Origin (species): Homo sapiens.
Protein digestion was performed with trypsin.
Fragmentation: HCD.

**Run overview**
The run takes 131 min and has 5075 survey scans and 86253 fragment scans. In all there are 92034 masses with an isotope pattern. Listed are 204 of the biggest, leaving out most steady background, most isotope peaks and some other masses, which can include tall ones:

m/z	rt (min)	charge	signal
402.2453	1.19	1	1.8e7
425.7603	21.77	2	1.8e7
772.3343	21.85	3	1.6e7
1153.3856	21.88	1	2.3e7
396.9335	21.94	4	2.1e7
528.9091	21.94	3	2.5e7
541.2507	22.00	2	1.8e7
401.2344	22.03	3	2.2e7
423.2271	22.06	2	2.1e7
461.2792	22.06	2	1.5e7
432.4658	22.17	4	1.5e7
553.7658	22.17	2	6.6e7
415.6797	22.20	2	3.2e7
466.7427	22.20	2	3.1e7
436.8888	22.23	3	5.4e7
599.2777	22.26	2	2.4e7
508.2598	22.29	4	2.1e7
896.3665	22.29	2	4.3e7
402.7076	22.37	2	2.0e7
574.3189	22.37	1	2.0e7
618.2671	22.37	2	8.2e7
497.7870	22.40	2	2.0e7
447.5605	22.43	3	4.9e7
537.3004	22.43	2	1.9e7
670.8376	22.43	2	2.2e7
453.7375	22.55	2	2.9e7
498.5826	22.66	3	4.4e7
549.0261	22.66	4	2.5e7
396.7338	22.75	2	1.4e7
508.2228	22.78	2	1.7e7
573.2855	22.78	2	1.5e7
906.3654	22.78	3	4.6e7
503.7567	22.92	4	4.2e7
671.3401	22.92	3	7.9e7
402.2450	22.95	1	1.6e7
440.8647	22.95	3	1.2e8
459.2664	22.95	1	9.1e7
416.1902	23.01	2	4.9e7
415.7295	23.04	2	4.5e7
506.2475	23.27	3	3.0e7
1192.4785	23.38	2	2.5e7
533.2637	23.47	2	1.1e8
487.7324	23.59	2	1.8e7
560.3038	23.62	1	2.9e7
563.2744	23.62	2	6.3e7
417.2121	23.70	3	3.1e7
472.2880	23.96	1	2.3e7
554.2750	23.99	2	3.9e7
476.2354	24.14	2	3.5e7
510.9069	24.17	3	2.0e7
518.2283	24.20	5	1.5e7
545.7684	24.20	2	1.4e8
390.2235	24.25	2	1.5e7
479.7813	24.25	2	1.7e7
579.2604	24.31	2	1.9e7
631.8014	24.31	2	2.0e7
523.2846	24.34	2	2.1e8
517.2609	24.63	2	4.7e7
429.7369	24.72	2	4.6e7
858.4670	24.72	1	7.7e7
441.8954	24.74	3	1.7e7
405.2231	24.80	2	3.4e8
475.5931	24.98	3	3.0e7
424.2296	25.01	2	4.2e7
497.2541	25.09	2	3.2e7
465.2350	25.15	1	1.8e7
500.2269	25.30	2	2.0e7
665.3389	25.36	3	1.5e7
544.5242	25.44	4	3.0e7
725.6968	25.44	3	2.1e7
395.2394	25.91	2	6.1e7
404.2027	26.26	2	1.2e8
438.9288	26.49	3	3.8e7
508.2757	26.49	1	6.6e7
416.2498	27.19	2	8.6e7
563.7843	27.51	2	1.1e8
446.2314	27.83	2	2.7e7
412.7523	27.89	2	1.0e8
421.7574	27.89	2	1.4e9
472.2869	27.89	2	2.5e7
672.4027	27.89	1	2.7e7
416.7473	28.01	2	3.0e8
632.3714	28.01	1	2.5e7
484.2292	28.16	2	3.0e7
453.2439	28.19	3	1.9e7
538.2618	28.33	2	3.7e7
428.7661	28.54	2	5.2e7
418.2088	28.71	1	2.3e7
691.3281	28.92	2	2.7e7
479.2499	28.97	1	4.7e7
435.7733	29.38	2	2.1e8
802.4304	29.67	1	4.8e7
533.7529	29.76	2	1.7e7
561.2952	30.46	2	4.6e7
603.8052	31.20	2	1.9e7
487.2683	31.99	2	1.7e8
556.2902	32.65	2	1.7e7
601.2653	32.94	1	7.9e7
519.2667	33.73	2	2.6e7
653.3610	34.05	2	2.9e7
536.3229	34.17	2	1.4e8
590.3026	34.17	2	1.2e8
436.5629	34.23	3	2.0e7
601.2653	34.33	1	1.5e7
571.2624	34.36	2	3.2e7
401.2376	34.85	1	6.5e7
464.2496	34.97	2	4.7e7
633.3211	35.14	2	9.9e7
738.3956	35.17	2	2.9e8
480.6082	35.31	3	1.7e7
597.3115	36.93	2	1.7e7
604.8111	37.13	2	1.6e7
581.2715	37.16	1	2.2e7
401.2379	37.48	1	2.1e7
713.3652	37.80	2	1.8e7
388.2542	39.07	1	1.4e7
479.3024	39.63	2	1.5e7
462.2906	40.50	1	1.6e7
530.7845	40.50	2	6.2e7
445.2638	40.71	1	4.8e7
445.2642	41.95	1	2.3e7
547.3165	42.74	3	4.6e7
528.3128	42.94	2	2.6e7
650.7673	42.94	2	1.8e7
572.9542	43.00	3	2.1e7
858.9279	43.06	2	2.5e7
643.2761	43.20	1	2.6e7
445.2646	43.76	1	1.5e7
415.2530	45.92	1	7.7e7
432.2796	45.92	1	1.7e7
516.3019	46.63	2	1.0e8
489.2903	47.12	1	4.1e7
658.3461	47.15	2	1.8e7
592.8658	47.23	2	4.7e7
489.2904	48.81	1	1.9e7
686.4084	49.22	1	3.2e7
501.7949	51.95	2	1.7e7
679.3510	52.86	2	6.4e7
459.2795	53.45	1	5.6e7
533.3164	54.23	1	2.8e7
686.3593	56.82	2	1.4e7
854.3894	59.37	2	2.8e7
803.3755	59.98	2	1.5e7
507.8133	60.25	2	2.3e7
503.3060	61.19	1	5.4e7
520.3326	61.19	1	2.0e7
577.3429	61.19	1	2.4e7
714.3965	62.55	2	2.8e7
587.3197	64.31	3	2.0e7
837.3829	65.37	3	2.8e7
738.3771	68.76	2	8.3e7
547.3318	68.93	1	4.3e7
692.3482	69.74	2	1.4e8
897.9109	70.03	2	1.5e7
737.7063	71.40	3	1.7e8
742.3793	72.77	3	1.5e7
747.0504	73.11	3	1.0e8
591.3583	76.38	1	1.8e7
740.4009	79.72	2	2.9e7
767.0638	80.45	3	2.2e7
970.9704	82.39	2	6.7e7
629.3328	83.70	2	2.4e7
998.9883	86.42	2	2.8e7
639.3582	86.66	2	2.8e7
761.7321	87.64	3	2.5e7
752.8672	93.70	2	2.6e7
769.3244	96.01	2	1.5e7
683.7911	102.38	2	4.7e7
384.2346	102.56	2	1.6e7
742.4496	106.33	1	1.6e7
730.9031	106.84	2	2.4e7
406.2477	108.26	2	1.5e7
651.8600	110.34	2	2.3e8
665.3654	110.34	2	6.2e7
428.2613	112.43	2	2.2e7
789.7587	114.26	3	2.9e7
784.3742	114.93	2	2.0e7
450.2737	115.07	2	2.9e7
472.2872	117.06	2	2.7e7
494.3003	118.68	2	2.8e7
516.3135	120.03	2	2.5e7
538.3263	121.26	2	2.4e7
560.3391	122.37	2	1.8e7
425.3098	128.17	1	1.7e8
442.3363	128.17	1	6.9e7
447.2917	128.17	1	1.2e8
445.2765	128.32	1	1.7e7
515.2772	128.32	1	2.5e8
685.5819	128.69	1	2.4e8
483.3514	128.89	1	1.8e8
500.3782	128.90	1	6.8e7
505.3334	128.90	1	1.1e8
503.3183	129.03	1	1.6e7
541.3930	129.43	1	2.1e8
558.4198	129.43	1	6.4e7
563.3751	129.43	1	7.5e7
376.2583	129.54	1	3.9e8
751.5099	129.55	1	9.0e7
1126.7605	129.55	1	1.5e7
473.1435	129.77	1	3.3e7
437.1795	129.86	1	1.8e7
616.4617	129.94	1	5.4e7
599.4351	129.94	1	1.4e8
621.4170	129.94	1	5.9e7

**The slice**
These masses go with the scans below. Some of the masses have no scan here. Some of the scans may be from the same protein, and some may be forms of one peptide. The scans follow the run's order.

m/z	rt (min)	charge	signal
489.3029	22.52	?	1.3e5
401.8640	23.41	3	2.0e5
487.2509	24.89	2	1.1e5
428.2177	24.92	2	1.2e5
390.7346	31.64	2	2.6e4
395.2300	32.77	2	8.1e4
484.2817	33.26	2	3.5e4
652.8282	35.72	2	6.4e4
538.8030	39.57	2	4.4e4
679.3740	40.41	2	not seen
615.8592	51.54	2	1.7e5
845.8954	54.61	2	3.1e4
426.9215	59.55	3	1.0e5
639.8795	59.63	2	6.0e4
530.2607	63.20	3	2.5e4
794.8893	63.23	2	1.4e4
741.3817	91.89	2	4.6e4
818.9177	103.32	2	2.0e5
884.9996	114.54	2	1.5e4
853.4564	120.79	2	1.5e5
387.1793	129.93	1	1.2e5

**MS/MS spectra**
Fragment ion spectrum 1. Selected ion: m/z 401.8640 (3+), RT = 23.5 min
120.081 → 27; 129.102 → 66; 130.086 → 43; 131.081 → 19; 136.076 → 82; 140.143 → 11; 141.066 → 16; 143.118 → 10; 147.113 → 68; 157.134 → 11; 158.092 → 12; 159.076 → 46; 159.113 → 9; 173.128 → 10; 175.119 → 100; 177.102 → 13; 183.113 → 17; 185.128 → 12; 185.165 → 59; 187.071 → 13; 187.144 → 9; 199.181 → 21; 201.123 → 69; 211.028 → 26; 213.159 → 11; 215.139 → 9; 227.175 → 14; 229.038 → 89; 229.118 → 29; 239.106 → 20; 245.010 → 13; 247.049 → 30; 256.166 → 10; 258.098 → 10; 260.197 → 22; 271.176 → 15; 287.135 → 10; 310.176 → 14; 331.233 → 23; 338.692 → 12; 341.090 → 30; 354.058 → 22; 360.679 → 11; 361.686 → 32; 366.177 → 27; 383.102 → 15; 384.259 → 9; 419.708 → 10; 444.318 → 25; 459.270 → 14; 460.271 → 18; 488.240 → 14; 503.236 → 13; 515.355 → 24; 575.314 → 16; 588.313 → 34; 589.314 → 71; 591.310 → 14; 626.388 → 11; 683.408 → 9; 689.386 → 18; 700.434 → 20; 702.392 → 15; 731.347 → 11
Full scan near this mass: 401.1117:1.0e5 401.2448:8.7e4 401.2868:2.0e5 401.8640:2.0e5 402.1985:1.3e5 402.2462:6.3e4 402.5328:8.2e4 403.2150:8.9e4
Matches:
#1 DIHHIDYYK [99%]
Peak labels: 147.113 = y1, 310.176 = y2, 419.708 = y6(2+), 488.240 = y7(2+), 229.118 = b2, 366.177 = b3, 503.236 = b4, 731.347 = b6, 129.102 = y1-H2O, 130.086 = y1-NH3, 201.123 = a2, 136.076 = Imm-Y

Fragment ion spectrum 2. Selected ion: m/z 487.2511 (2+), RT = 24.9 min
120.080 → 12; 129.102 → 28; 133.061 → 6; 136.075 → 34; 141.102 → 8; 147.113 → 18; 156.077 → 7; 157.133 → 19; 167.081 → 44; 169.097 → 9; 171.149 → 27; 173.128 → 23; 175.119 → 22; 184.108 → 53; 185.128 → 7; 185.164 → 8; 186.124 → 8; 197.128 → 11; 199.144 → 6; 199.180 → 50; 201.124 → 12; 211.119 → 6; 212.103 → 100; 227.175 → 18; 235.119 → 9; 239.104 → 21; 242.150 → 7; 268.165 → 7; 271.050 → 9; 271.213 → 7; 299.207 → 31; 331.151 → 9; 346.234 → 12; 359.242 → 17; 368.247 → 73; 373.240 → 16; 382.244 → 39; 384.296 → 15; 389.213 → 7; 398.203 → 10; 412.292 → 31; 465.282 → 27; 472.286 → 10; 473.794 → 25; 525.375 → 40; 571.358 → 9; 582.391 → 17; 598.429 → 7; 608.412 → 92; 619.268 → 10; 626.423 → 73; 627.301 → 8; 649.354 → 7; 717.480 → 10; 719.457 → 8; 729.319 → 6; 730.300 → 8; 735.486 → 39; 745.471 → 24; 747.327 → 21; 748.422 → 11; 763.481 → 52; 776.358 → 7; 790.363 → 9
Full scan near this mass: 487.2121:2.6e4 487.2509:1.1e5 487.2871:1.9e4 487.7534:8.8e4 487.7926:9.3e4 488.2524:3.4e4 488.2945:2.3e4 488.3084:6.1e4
Matches:
#1 LLQDDVDR [55%]
Peak labels: 175.119 = y1, 389.213 = y3, 619.268 = y5, 747.327 = y6, 227.175 = b2, 729.319 = y6-H2O, 730.300 = y6-NH3, 199.180 = a2

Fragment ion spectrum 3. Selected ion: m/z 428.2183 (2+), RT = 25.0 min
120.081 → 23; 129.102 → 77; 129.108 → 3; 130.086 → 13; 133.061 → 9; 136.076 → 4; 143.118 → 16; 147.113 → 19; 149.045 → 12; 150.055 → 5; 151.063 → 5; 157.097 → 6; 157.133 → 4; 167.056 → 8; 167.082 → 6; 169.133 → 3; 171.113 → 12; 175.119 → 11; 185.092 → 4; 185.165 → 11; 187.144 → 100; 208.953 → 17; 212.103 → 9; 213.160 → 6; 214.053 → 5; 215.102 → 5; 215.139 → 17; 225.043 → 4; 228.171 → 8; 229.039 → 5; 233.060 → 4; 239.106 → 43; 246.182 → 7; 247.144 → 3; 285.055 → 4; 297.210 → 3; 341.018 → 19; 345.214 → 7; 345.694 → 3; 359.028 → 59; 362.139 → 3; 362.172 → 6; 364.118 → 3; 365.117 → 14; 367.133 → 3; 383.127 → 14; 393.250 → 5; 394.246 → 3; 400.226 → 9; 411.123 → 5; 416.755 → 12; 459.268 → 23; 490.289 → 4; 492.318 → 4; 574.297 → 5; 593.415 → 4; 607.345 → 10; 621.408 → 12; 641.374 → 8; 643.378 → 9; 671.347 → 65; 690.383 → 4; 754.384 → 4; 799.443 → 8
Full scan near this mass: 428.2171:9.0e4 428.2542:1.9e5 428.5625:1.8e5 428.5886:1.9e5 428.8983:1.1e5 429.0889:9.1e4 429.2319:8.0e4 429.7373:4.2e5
Matches:
#1 TM(ox)DVFVK [90%]
Peak labels: 147.113 = y1, 246.182 = y2, 393.250 = y3, 492.318 = y4, 607.345 = y5, 754.384 = y6, 364.118 = b3, 129.102 = y1-H2O, 130.086 = y1-NH3, 228.171 = y2-H2O, 690.383 = y6-CH4SO, 185.092 = b2-CH4SO, 120.081 = Imm-F

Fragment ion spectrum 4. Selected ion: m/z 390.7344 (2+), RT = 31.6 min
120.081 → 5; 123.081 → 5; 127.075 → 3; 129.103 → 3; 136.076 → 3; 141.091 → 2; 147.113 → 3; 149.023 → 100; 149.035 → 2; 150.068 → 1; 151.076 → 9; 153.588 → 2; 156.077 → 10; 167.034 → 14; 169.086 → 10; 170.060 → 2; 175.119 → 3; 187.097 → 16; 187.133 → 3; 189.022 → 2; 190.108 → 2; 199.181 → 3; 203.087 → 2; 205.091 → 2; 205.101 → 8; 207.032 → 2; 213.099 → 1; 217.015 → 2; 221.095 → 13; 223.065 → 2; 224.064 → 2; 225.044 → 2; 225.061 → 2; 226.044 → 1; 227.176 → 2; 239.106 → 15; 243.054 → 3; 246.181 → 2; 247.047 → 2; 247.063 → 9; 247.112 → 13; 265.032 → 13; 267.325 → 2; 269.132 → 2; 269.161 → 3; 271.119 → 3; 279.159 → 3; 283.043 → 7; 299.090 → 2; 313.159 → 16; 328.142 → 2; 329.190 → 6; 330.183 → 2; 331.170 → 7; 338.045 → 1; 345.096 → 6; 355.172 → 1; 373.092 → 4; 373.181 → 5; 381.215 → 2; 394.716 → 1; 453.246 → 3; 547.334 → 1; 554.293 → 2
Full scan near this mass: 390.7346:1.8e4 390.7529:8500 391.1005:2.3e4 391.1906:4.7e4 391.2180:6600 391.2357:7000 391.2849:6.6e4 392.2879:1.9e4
Matches: unidentified

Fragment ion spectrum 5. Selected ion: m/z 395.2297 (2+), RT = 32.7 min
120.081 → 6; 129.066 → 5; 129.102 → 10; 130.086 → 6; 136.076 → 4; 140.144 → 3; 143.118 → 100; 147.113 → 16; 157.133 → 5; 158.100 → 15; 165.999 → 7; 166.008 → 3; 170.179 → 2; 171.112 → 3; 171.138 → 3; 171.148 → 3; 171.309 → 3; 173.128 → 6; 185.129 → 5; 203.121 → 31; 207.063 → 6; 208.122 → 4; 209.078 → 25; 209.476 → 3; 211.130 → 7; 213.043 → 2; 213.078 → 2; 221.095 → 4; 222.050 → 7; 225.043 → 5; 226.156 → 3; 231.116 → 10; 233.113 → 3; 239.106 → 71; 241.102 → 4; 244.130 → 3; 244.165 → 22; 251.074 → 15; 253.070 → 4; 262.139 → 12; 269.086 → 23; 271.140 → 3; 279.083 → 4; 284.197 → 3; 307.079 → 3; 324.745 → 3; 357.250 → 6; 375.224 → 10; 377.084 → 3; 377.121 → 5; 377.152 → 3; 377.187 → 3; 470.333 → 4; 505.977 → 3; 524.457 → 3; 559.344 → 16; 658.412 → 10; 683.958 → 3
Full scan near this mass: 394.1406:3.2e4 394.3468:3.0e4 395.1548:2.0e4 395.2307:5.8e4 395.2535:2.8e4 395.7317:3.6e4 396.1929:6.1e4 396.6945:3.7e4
Matches:
#1 MVALLDK [98%]
Peak labels: 147.113 = y1, 262.139 = y2, 375.224 = y3, 559.344 = y5, 658.412 = y6, 231.116 = b2, 129.102 = y1-H2O, 130.086 = y1-NH3, 244.130 = y2-H2O, 203.121 = a2, 284.197 = internal-VAL

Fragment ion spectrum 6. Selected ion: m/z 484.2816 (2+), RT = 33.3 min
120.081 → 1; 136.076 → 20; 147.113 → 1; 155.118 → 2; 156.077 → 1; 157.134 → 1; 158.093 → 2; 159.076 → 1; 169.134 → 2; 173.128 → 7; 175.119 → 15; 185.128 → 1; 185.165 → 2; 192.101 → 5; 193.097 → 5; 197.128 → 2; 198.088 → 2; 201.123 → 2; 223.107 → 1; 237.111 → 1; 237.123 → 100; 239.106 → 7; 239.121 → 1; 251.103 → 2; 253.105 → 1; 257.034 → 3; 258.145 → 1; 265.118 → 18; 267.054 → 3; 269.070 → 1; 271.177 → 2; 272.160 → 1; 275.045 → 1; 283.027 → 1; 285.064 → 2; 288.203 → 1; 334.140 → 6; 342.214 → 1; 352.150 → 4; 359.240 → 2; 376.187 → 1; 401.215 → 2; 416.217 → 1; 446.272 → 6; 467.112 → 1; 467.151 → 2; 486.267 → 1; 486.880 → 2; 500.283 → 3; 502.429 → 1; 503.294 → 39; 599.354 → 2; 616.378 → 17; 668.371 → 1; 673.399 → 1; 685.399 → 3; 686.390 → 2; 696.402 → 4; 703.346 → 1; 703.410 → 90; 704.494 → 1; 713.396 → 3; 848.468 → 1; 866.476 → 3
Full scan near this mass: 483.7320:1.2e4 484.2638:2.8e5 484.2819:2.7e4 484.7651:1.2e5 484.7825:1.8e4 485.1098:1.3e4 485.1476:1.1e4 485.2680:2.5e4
Matches:
#1 TGLPVVPER [90%]
Peak labels: 175.119 = y1, 401.215 = y3, 500.283 = y4, 599.354 = y5, 696.402 = y6, 159.076 = b2, 272.160 = b3, 158.093 = y1-NH3

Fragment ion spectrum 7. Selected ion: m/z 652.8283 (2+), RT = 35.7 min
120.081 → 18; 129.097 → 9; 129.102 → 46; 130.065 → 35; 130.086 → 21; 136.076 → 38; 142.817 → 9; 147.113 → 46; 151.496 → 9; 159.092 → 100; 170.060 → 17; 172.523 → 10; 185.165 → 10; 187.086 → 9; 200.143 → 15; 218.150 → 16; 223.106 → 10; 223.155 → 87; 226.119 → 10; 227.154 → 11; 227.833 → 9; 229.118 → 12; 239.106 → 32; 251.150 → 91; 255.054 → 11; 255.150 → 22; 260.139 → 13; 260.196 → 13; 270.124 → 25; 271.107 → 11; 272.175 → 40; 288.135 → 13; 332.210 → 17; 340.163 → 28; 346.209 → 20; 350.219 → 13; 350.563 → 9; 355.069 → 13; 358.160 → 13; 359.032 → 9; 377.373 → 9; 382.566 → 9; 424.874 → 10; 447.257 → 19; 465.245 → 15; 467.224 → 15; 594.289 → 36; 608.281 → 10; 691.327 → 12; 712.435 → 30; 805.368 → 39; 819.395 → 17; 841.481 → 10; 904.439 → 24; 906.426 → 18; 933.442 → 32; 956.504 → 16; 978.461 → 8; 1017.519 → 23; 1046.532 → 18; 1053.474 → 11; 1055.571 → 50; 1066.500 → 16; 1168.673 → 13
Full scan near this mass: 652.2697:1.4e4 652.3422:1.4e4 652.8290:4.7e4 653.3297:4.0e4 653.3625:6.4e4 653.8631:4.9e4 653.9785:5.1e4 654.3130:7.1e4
Matches:
#1 WTLVNDETQAK [99%]
Peak labels: 147.113 = y1, 218.150 = y2, 346.209 = y3, 447.257 = y4, 691.327 = y6, 805.368 = y7, 904.439 = y8, 1017.519 = y9, 288.135 = b2, 129.102 = y1-H2O, 130.086 = y1-NH3, 270.124 = b2-H2O, 260.139 = a2, 159.092 = Imm-W
Probable co-eluting peptide: HLVDEPQNLIK, 2+, precursor 653.36. Ions: 251.150 = b2, 260.196 = y2, 350.219 = b3, 465.245 = b4, 594.289 = b5, 712.435 = y6, 819.395 = b7, 841.481 = y7, 933.442 = b8, 956.504 = y8, 1046.532 = b9, 1055.571 = y9

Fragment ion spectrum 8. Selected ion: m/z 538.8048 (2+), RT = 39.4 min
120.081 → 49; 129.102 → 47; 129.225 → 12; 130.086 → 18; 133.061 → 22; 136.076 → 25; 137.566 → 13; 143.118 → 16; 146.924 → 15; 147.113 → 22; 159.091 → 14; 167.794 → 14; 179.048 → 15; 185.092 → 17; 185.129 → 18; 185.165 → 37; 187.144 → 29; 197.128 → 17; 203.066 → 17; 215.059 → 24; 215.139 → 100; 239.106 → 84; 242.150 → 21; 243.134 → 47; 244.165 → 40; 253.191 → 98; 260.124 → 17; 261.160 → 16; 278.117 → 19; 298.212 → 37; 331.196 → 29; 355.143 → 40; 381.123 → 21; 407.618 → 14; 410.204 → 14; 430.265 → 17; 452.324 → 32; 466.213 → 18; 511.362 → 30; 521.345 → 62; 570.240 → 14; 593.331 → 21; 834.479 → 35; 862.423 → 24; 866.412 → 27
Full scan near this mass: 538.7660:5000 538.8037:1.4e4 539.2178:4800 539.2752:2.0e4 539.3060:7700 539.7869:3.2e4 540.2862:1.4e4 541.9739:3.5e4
Matches:
#1 LELQYVSPK [99%]
Peak labels: 147.113 = y1, 244.165 = y2, 331.196 = y3, 430.265 = y4, 593.331 = y5, 834.479 = y7, 243.134 = b2, 129.102 = y1-H2O, 130.086 = y1-NH3, 215.139 = a2, 136.076 = Imm-Y

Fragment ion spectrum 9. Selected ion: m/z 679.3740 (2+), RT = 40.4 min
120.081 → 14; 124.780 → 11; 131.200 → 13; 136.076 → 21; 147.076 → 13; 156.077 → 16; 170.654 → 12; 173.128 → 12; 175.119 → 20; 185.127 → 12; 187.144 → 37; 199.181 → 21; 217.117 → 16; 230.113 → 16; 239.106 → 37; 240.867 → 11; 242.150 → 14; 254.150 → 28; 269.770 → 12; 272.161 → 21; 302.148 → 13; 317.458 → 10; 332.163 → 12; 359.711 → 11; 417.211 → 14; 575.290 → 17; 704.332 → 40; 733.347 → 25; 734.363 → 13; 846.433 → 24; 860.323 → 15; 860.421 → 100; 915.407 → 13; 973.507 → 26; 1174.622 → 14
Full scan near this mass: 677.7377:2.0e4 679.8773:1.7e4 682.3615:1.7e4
Matches:
#1 IASLIGVEGGNATR [99%]
Peak labels: 175.119 = y1, 575.290 = y6, 704.332 = y7, 860.421 = y9, 973.507 = y10, 185.127 = b2, 272.161 = b3, 254.150 = b3-H2O

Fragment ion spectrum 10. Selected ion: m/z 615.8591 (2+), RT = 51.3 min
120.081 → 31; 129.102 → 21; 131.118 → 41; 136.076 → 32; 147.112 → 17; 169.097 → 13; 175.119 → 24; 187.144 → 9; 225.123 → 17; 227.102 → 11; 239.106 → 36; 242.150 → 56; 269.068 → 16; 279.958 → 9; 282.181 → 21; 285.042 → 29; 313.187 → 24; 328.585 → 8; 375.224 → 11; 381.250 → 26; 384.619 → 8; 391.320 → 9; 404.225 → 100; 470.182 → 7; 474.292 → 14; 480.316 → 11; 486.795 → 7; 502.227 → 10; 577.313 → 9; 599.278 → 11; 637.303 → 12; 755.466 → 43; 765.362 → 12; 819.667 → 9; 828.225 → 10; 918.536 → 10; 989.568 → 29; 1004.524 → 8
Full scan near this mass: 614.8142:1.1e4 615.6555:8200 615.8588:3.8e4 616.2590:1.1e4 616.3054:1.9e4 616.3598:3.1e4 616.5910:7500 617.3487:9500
Matches:
#1 LQAYPALVVEK [99%]
Peak labels: 147.112 = y1, 375.224 = y3, 474.292 = y4, 755.466 = y7, 918.536 = y8, 989.568 = y9, 242.150 = b2, 313.187 = b3, 129.102 = y1-H2O, 225.123 = b2-NH3, 282.181 = internal-PAL, 381.250 = internal-PALV, 480.316 = internal-PALVV, 136.076 = Imm-Y

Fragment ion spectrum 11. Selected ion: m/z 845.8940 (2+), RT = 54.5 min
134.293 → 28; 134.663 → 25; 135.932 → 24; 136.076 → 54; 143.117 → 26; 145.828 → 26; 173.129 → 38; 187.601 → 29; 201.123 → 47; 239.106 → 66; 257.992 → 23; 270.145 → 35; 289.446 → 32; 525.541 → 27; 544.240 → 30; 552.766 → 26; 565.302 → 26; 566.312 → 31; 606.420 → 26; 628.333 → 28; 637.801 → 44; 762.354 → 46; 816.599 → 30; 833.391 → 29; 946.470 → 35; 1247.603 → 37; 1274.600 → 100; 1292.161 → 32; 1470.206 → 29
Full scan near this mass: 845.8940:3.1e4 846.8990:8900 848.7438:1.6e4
Matches:
#1 LSSEPAC(cam)LAEIEEDK [90%]
Peak labels: 762.354 = y6, 833.391 = y7, 946.470 = y8, 1274.600 = y11, 637.801 = y11(2+), 201.123 = b2, 270.145 = b3-H2O, 173.129 = a2

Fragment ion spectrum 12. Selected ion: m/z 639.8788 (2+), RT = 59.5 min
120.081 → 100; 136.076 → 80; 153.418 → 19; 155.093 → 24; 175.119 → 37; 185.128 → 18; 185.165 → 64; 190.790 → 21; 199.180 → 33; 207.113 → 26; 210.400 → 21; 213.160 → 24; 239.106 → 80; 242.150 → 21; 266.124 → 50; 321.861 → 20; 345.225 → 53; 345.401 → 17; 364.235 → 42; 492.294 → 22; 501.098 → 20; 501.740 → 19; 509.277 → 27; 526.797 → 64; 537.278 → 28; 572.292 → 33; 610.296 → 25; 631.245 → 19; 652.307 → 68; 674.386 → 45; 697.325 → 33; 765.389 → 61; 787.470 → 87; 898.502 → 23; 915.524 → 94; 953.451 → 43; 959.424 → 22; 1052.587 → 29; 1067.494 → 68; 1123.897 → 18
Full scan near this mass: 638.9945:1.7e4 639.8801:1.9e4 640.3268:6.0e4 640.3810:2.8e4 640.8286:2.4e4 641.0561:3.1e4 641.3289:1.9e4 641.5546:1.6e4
Matches:
#1 LIHQLLTDIGR [99%]
Peak labels: 175.119 = y1, 345.225 = y3, 674.386 = y6, 787.470 = y7, 915.524 = y8, 1052.587 = y9, 526.797 = y9(2+), 364.235 = b3, 492.294 = b4, 898.502 = y8-NH3, 199.180 = a2

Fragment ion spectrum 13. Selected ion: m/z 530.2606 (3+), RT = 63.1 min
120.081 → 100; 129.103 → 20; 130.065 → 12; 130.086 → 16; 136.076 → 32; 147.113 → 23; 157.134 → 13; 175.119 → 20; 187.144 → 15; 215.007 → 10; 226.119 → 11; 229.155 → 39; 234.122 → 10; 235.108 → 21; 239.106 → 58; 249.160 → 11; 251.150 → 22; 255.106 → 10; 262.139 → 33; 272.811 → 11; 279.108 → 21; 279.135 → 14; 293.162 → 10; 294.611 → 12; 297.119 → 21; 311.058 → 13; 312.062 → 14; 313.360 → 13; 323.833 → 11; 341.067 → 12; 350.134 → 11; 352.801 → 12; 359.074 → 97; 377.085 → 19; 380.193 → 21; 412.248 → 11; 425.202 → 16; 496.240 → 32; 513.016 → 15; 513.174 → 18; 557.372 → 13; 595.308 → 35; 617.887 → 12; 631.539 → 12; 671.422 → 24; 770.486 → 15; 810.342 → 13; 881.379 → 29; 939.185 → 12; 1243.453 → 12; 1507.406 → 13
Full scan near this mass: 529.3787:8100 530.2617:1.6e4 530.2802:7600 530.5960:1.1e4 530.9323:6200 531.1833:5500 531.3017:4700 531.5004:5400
Matches:
#1 LHEWEDALVAYDK [99%]
Peak labels: 147.113 = y1, 262.139 = y2, 425.202 = y3, 496.240 = y4, 595.308 = y5, 251.150 = b2, 380.193 = b3, 810.342 = b6, 881.379 = b7, 129.103 = y1-H2O, 130.086 = y1-NH3, 350.134 = internal-AYD, 136.076 = Imm-Y

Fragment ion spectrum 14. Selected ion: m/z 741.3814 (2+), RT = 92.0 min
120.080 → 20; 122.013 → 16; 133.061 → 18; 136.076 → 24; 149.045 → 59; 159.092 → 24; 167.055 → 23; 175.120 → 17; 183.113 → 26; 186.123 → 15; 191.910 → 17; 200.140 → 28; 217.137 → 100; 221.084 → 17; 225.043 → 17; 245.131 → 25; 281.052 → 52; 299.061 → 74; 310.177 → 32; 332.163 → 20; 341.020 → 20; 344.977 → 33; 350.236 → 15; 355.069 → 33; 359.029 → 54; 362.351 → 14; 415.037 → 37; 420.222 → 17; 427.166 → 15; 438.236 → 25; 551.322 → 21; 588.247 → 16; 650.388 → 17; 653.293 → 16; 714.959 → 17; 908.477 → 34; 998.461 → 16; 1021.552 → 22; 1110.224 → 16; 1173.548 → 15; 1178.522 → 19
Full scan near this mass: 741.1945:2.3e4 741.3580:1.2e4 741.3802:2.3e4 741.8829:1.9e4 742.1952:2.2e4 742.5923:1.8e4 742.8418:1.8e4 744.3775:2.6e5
Matches:
#1 MLSELEEVIQYK [99%]
Peak labels: 310.177 = y2, 438.236 = y3, 551.322 = y4, 650.388 = y5, 908.477 = y7, 1021.552 = y8, 245.131 = b2, 332.163 = b3, 420.222 = y3-H2O, 217.137 = a2, 136.076 = Imm-Y

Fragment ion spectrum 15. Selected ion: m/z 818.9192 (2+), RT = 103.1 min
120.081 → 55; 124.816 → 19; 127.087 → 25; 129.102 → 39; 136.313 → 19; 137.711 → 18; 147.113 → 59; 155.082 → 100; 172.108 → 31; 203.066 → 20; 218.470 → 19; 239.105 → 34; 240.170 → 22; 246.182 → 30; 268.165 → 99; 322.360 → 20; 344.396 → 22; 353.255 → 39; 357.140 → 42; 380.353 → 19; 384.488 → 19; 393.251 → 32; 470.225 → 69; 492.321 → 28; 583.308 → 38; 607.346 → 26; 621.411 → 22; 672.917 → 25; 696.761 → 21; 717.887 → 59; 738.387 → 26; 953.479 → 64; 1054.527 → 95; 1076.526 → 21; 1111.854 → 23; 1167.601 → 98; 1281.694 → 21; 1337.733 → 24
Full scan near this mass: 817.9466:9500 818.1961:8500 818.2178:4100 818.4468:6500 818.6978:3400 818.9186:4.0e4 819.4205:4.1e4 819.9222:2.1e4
Against scan 3, this peptide measures about 781.40 Da heavier. Shared peaks include scan 3's y1, y2, y3, y4 and y5.
Matches:
#1 SDPGLLTNTMDVFVK [99%]
Peak labels: 147.113 = y1, 246.182 = y2, 393.251 = y3, 492.321 = y4, 607.346 = y5, 738.387 = y6, 953.479 = y8, 1054.527 = y9, 1167.601 = y10, 717.887 = y13(2+), 203.066 = b2, 357.140 = b4, 470.225 = b5, 583.308 = b6, 129.102 = y1-H2O, 127.087 = internal-PG-CO, 155.082 = internal-PG, 268.165 = internal-PGL, 120.081 = Imm-F

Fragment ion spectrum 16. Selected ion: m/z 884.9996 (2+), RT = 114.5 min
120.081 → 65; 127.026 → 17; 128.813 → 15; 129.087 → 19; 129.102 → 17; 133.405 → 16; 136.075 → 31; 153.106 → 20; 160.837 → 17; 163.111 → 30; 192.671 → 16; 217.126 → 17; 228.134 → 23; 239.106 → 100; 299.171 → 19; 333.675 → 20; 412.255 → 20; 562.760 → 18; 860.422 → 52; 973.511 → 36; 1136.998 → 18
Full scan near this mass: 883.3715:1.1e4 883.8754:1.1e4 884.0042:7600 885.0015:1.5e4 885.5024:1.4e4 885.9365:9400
Matches:
#1 GGILAIASLIGVEGGNATR [60%]
Peak labels: 860.422 = y9, 973.511 = y10, 228.134 = b3, 412.255 = b5

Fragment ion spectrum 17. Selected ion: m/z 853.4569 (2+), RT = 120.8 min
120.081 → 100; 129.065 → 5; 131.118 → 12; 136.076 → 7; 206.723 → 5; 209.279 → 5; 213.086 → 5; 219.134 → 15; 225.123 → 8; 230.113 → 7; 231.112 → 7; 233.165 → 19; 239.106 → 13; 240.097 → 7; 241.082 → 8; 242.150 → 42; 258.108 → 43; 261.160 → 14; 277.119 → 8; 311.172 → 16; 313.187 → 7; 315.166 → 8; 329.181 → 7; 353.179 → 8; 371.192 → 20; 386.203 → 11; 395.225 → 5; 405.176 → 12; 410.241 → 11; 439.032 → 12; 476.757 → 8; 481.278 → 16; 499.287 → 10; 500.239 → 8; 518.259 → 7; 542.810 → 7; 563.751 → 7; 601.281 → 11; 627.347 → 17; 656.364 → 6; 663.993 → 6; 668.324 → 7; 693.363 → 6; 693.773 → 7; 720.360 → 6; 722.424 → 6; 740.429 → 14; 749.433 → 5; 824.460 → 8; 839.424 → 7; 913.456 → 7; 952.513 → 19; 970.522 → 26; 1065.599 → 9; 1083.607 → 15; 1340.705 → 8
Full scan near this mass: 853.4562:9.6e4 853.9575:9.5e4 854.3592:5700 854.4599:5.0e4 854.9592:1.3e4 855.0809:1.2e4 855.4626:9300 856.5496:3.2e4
Matches:
#1 LQSVQALTEIQEFIS [98%]
Peak labels: 219.134 = y2, 242.150 = b2, 329.181 = b3, 627.347 = b6, 740.429 = b7, 970.522 = b9, 1083.607 = b10, 1340.705 = b12, 225.123 = b2-NH3, 311.172 = b3-H2O, 410.241 = b4-H2O, 722.424 = b7-H2O, 952.513 = b9-H2O, 1065.599 = b10-H2O, 230.113 = internal-QE-CO, 233.165 = internal-FI-CO, 240.097 = internal-QE-H2O, 258.108 = internal-QE, 261.160 = internal-FI, 277.119 = internal-EF, 313.187 = internal-QAL, 315.166 = internal-QSV, 353.179 = internal-EIQ-H2O, 371.192 = internal-EIQ, 386.203 = internal-SVQA, 405.176 = internal-QEF, 500.239 = internal-EIQE, 518.259 = internal-IQEF, 120.081 = Imm-F

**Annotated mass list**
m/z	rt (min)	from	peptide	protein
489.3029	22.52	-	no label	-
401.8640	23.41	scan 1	DIHHIDYYK	FGFR1
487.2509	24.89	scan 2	LLQDDVDR (uncertain)	PRKDC, if the peptide is right
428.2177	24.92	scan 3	TM(ox)DVFVK	PRKDC
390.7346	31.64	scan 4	no label	-
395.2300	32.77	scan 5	MVALLDK	PRKDC
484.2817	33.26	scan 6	TGLPVVPER	DYRK2
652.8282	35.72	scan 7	WTLVNDETQAK	MTOR
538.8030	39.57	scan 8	LELQYVSPK	MTOR
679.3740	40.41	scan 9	IASLIGVEGGNATR	MTOR
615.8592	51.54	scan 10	LQAYPALVVEK	PRKDC
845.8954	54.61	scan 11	LSSEPAC(cam)LAEIEEDK	PRKDC
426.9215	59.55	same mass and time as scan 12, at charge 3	LIHQLLTDIGR	MTOR
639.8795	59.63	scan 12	LIHQLLTDIGR	MTOR
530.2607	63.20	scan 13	LHEWEDALVAYDK	MTOR
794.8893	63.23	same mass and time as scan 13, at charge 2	LHEWEDALVAYDK	MTOR
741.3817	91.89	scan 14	MLSELEEVIQYK	MTOR
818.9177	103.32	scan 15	SDPGLLTNTMDVFVK	PRKDC
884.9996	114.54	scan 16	GGILAIASLIGVEGGNATR (uncertain)	MTOR, if the peptide is right
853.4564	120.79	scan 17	LQSVQALTEIQEFIS	PRKDC
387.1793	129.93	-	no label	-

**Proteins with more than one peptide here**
- Scans 3, 5, 10, 11, 15 and 17: 6 peptides of DNA-dependent protein kinase catalytic subunit (PRKDC, P78527). These scans cover residues 3129-3143, 3341-3355, 3439-3449, 3502-3508 and 3993-4007 of its 4128 residues. Scan 2 may belong here too.
- Scans 7, 8, 9, 12, 13 and 14: 6 peptides of Serine/threonine-protein kinase mTOR (MTOR, P42345). These scans cover residues 90-103, 1453-1465, 1501-1511, 1595-1606, 1956-1966 and 2121-2129 of its 2549 residues. Scan 16 may belong here too.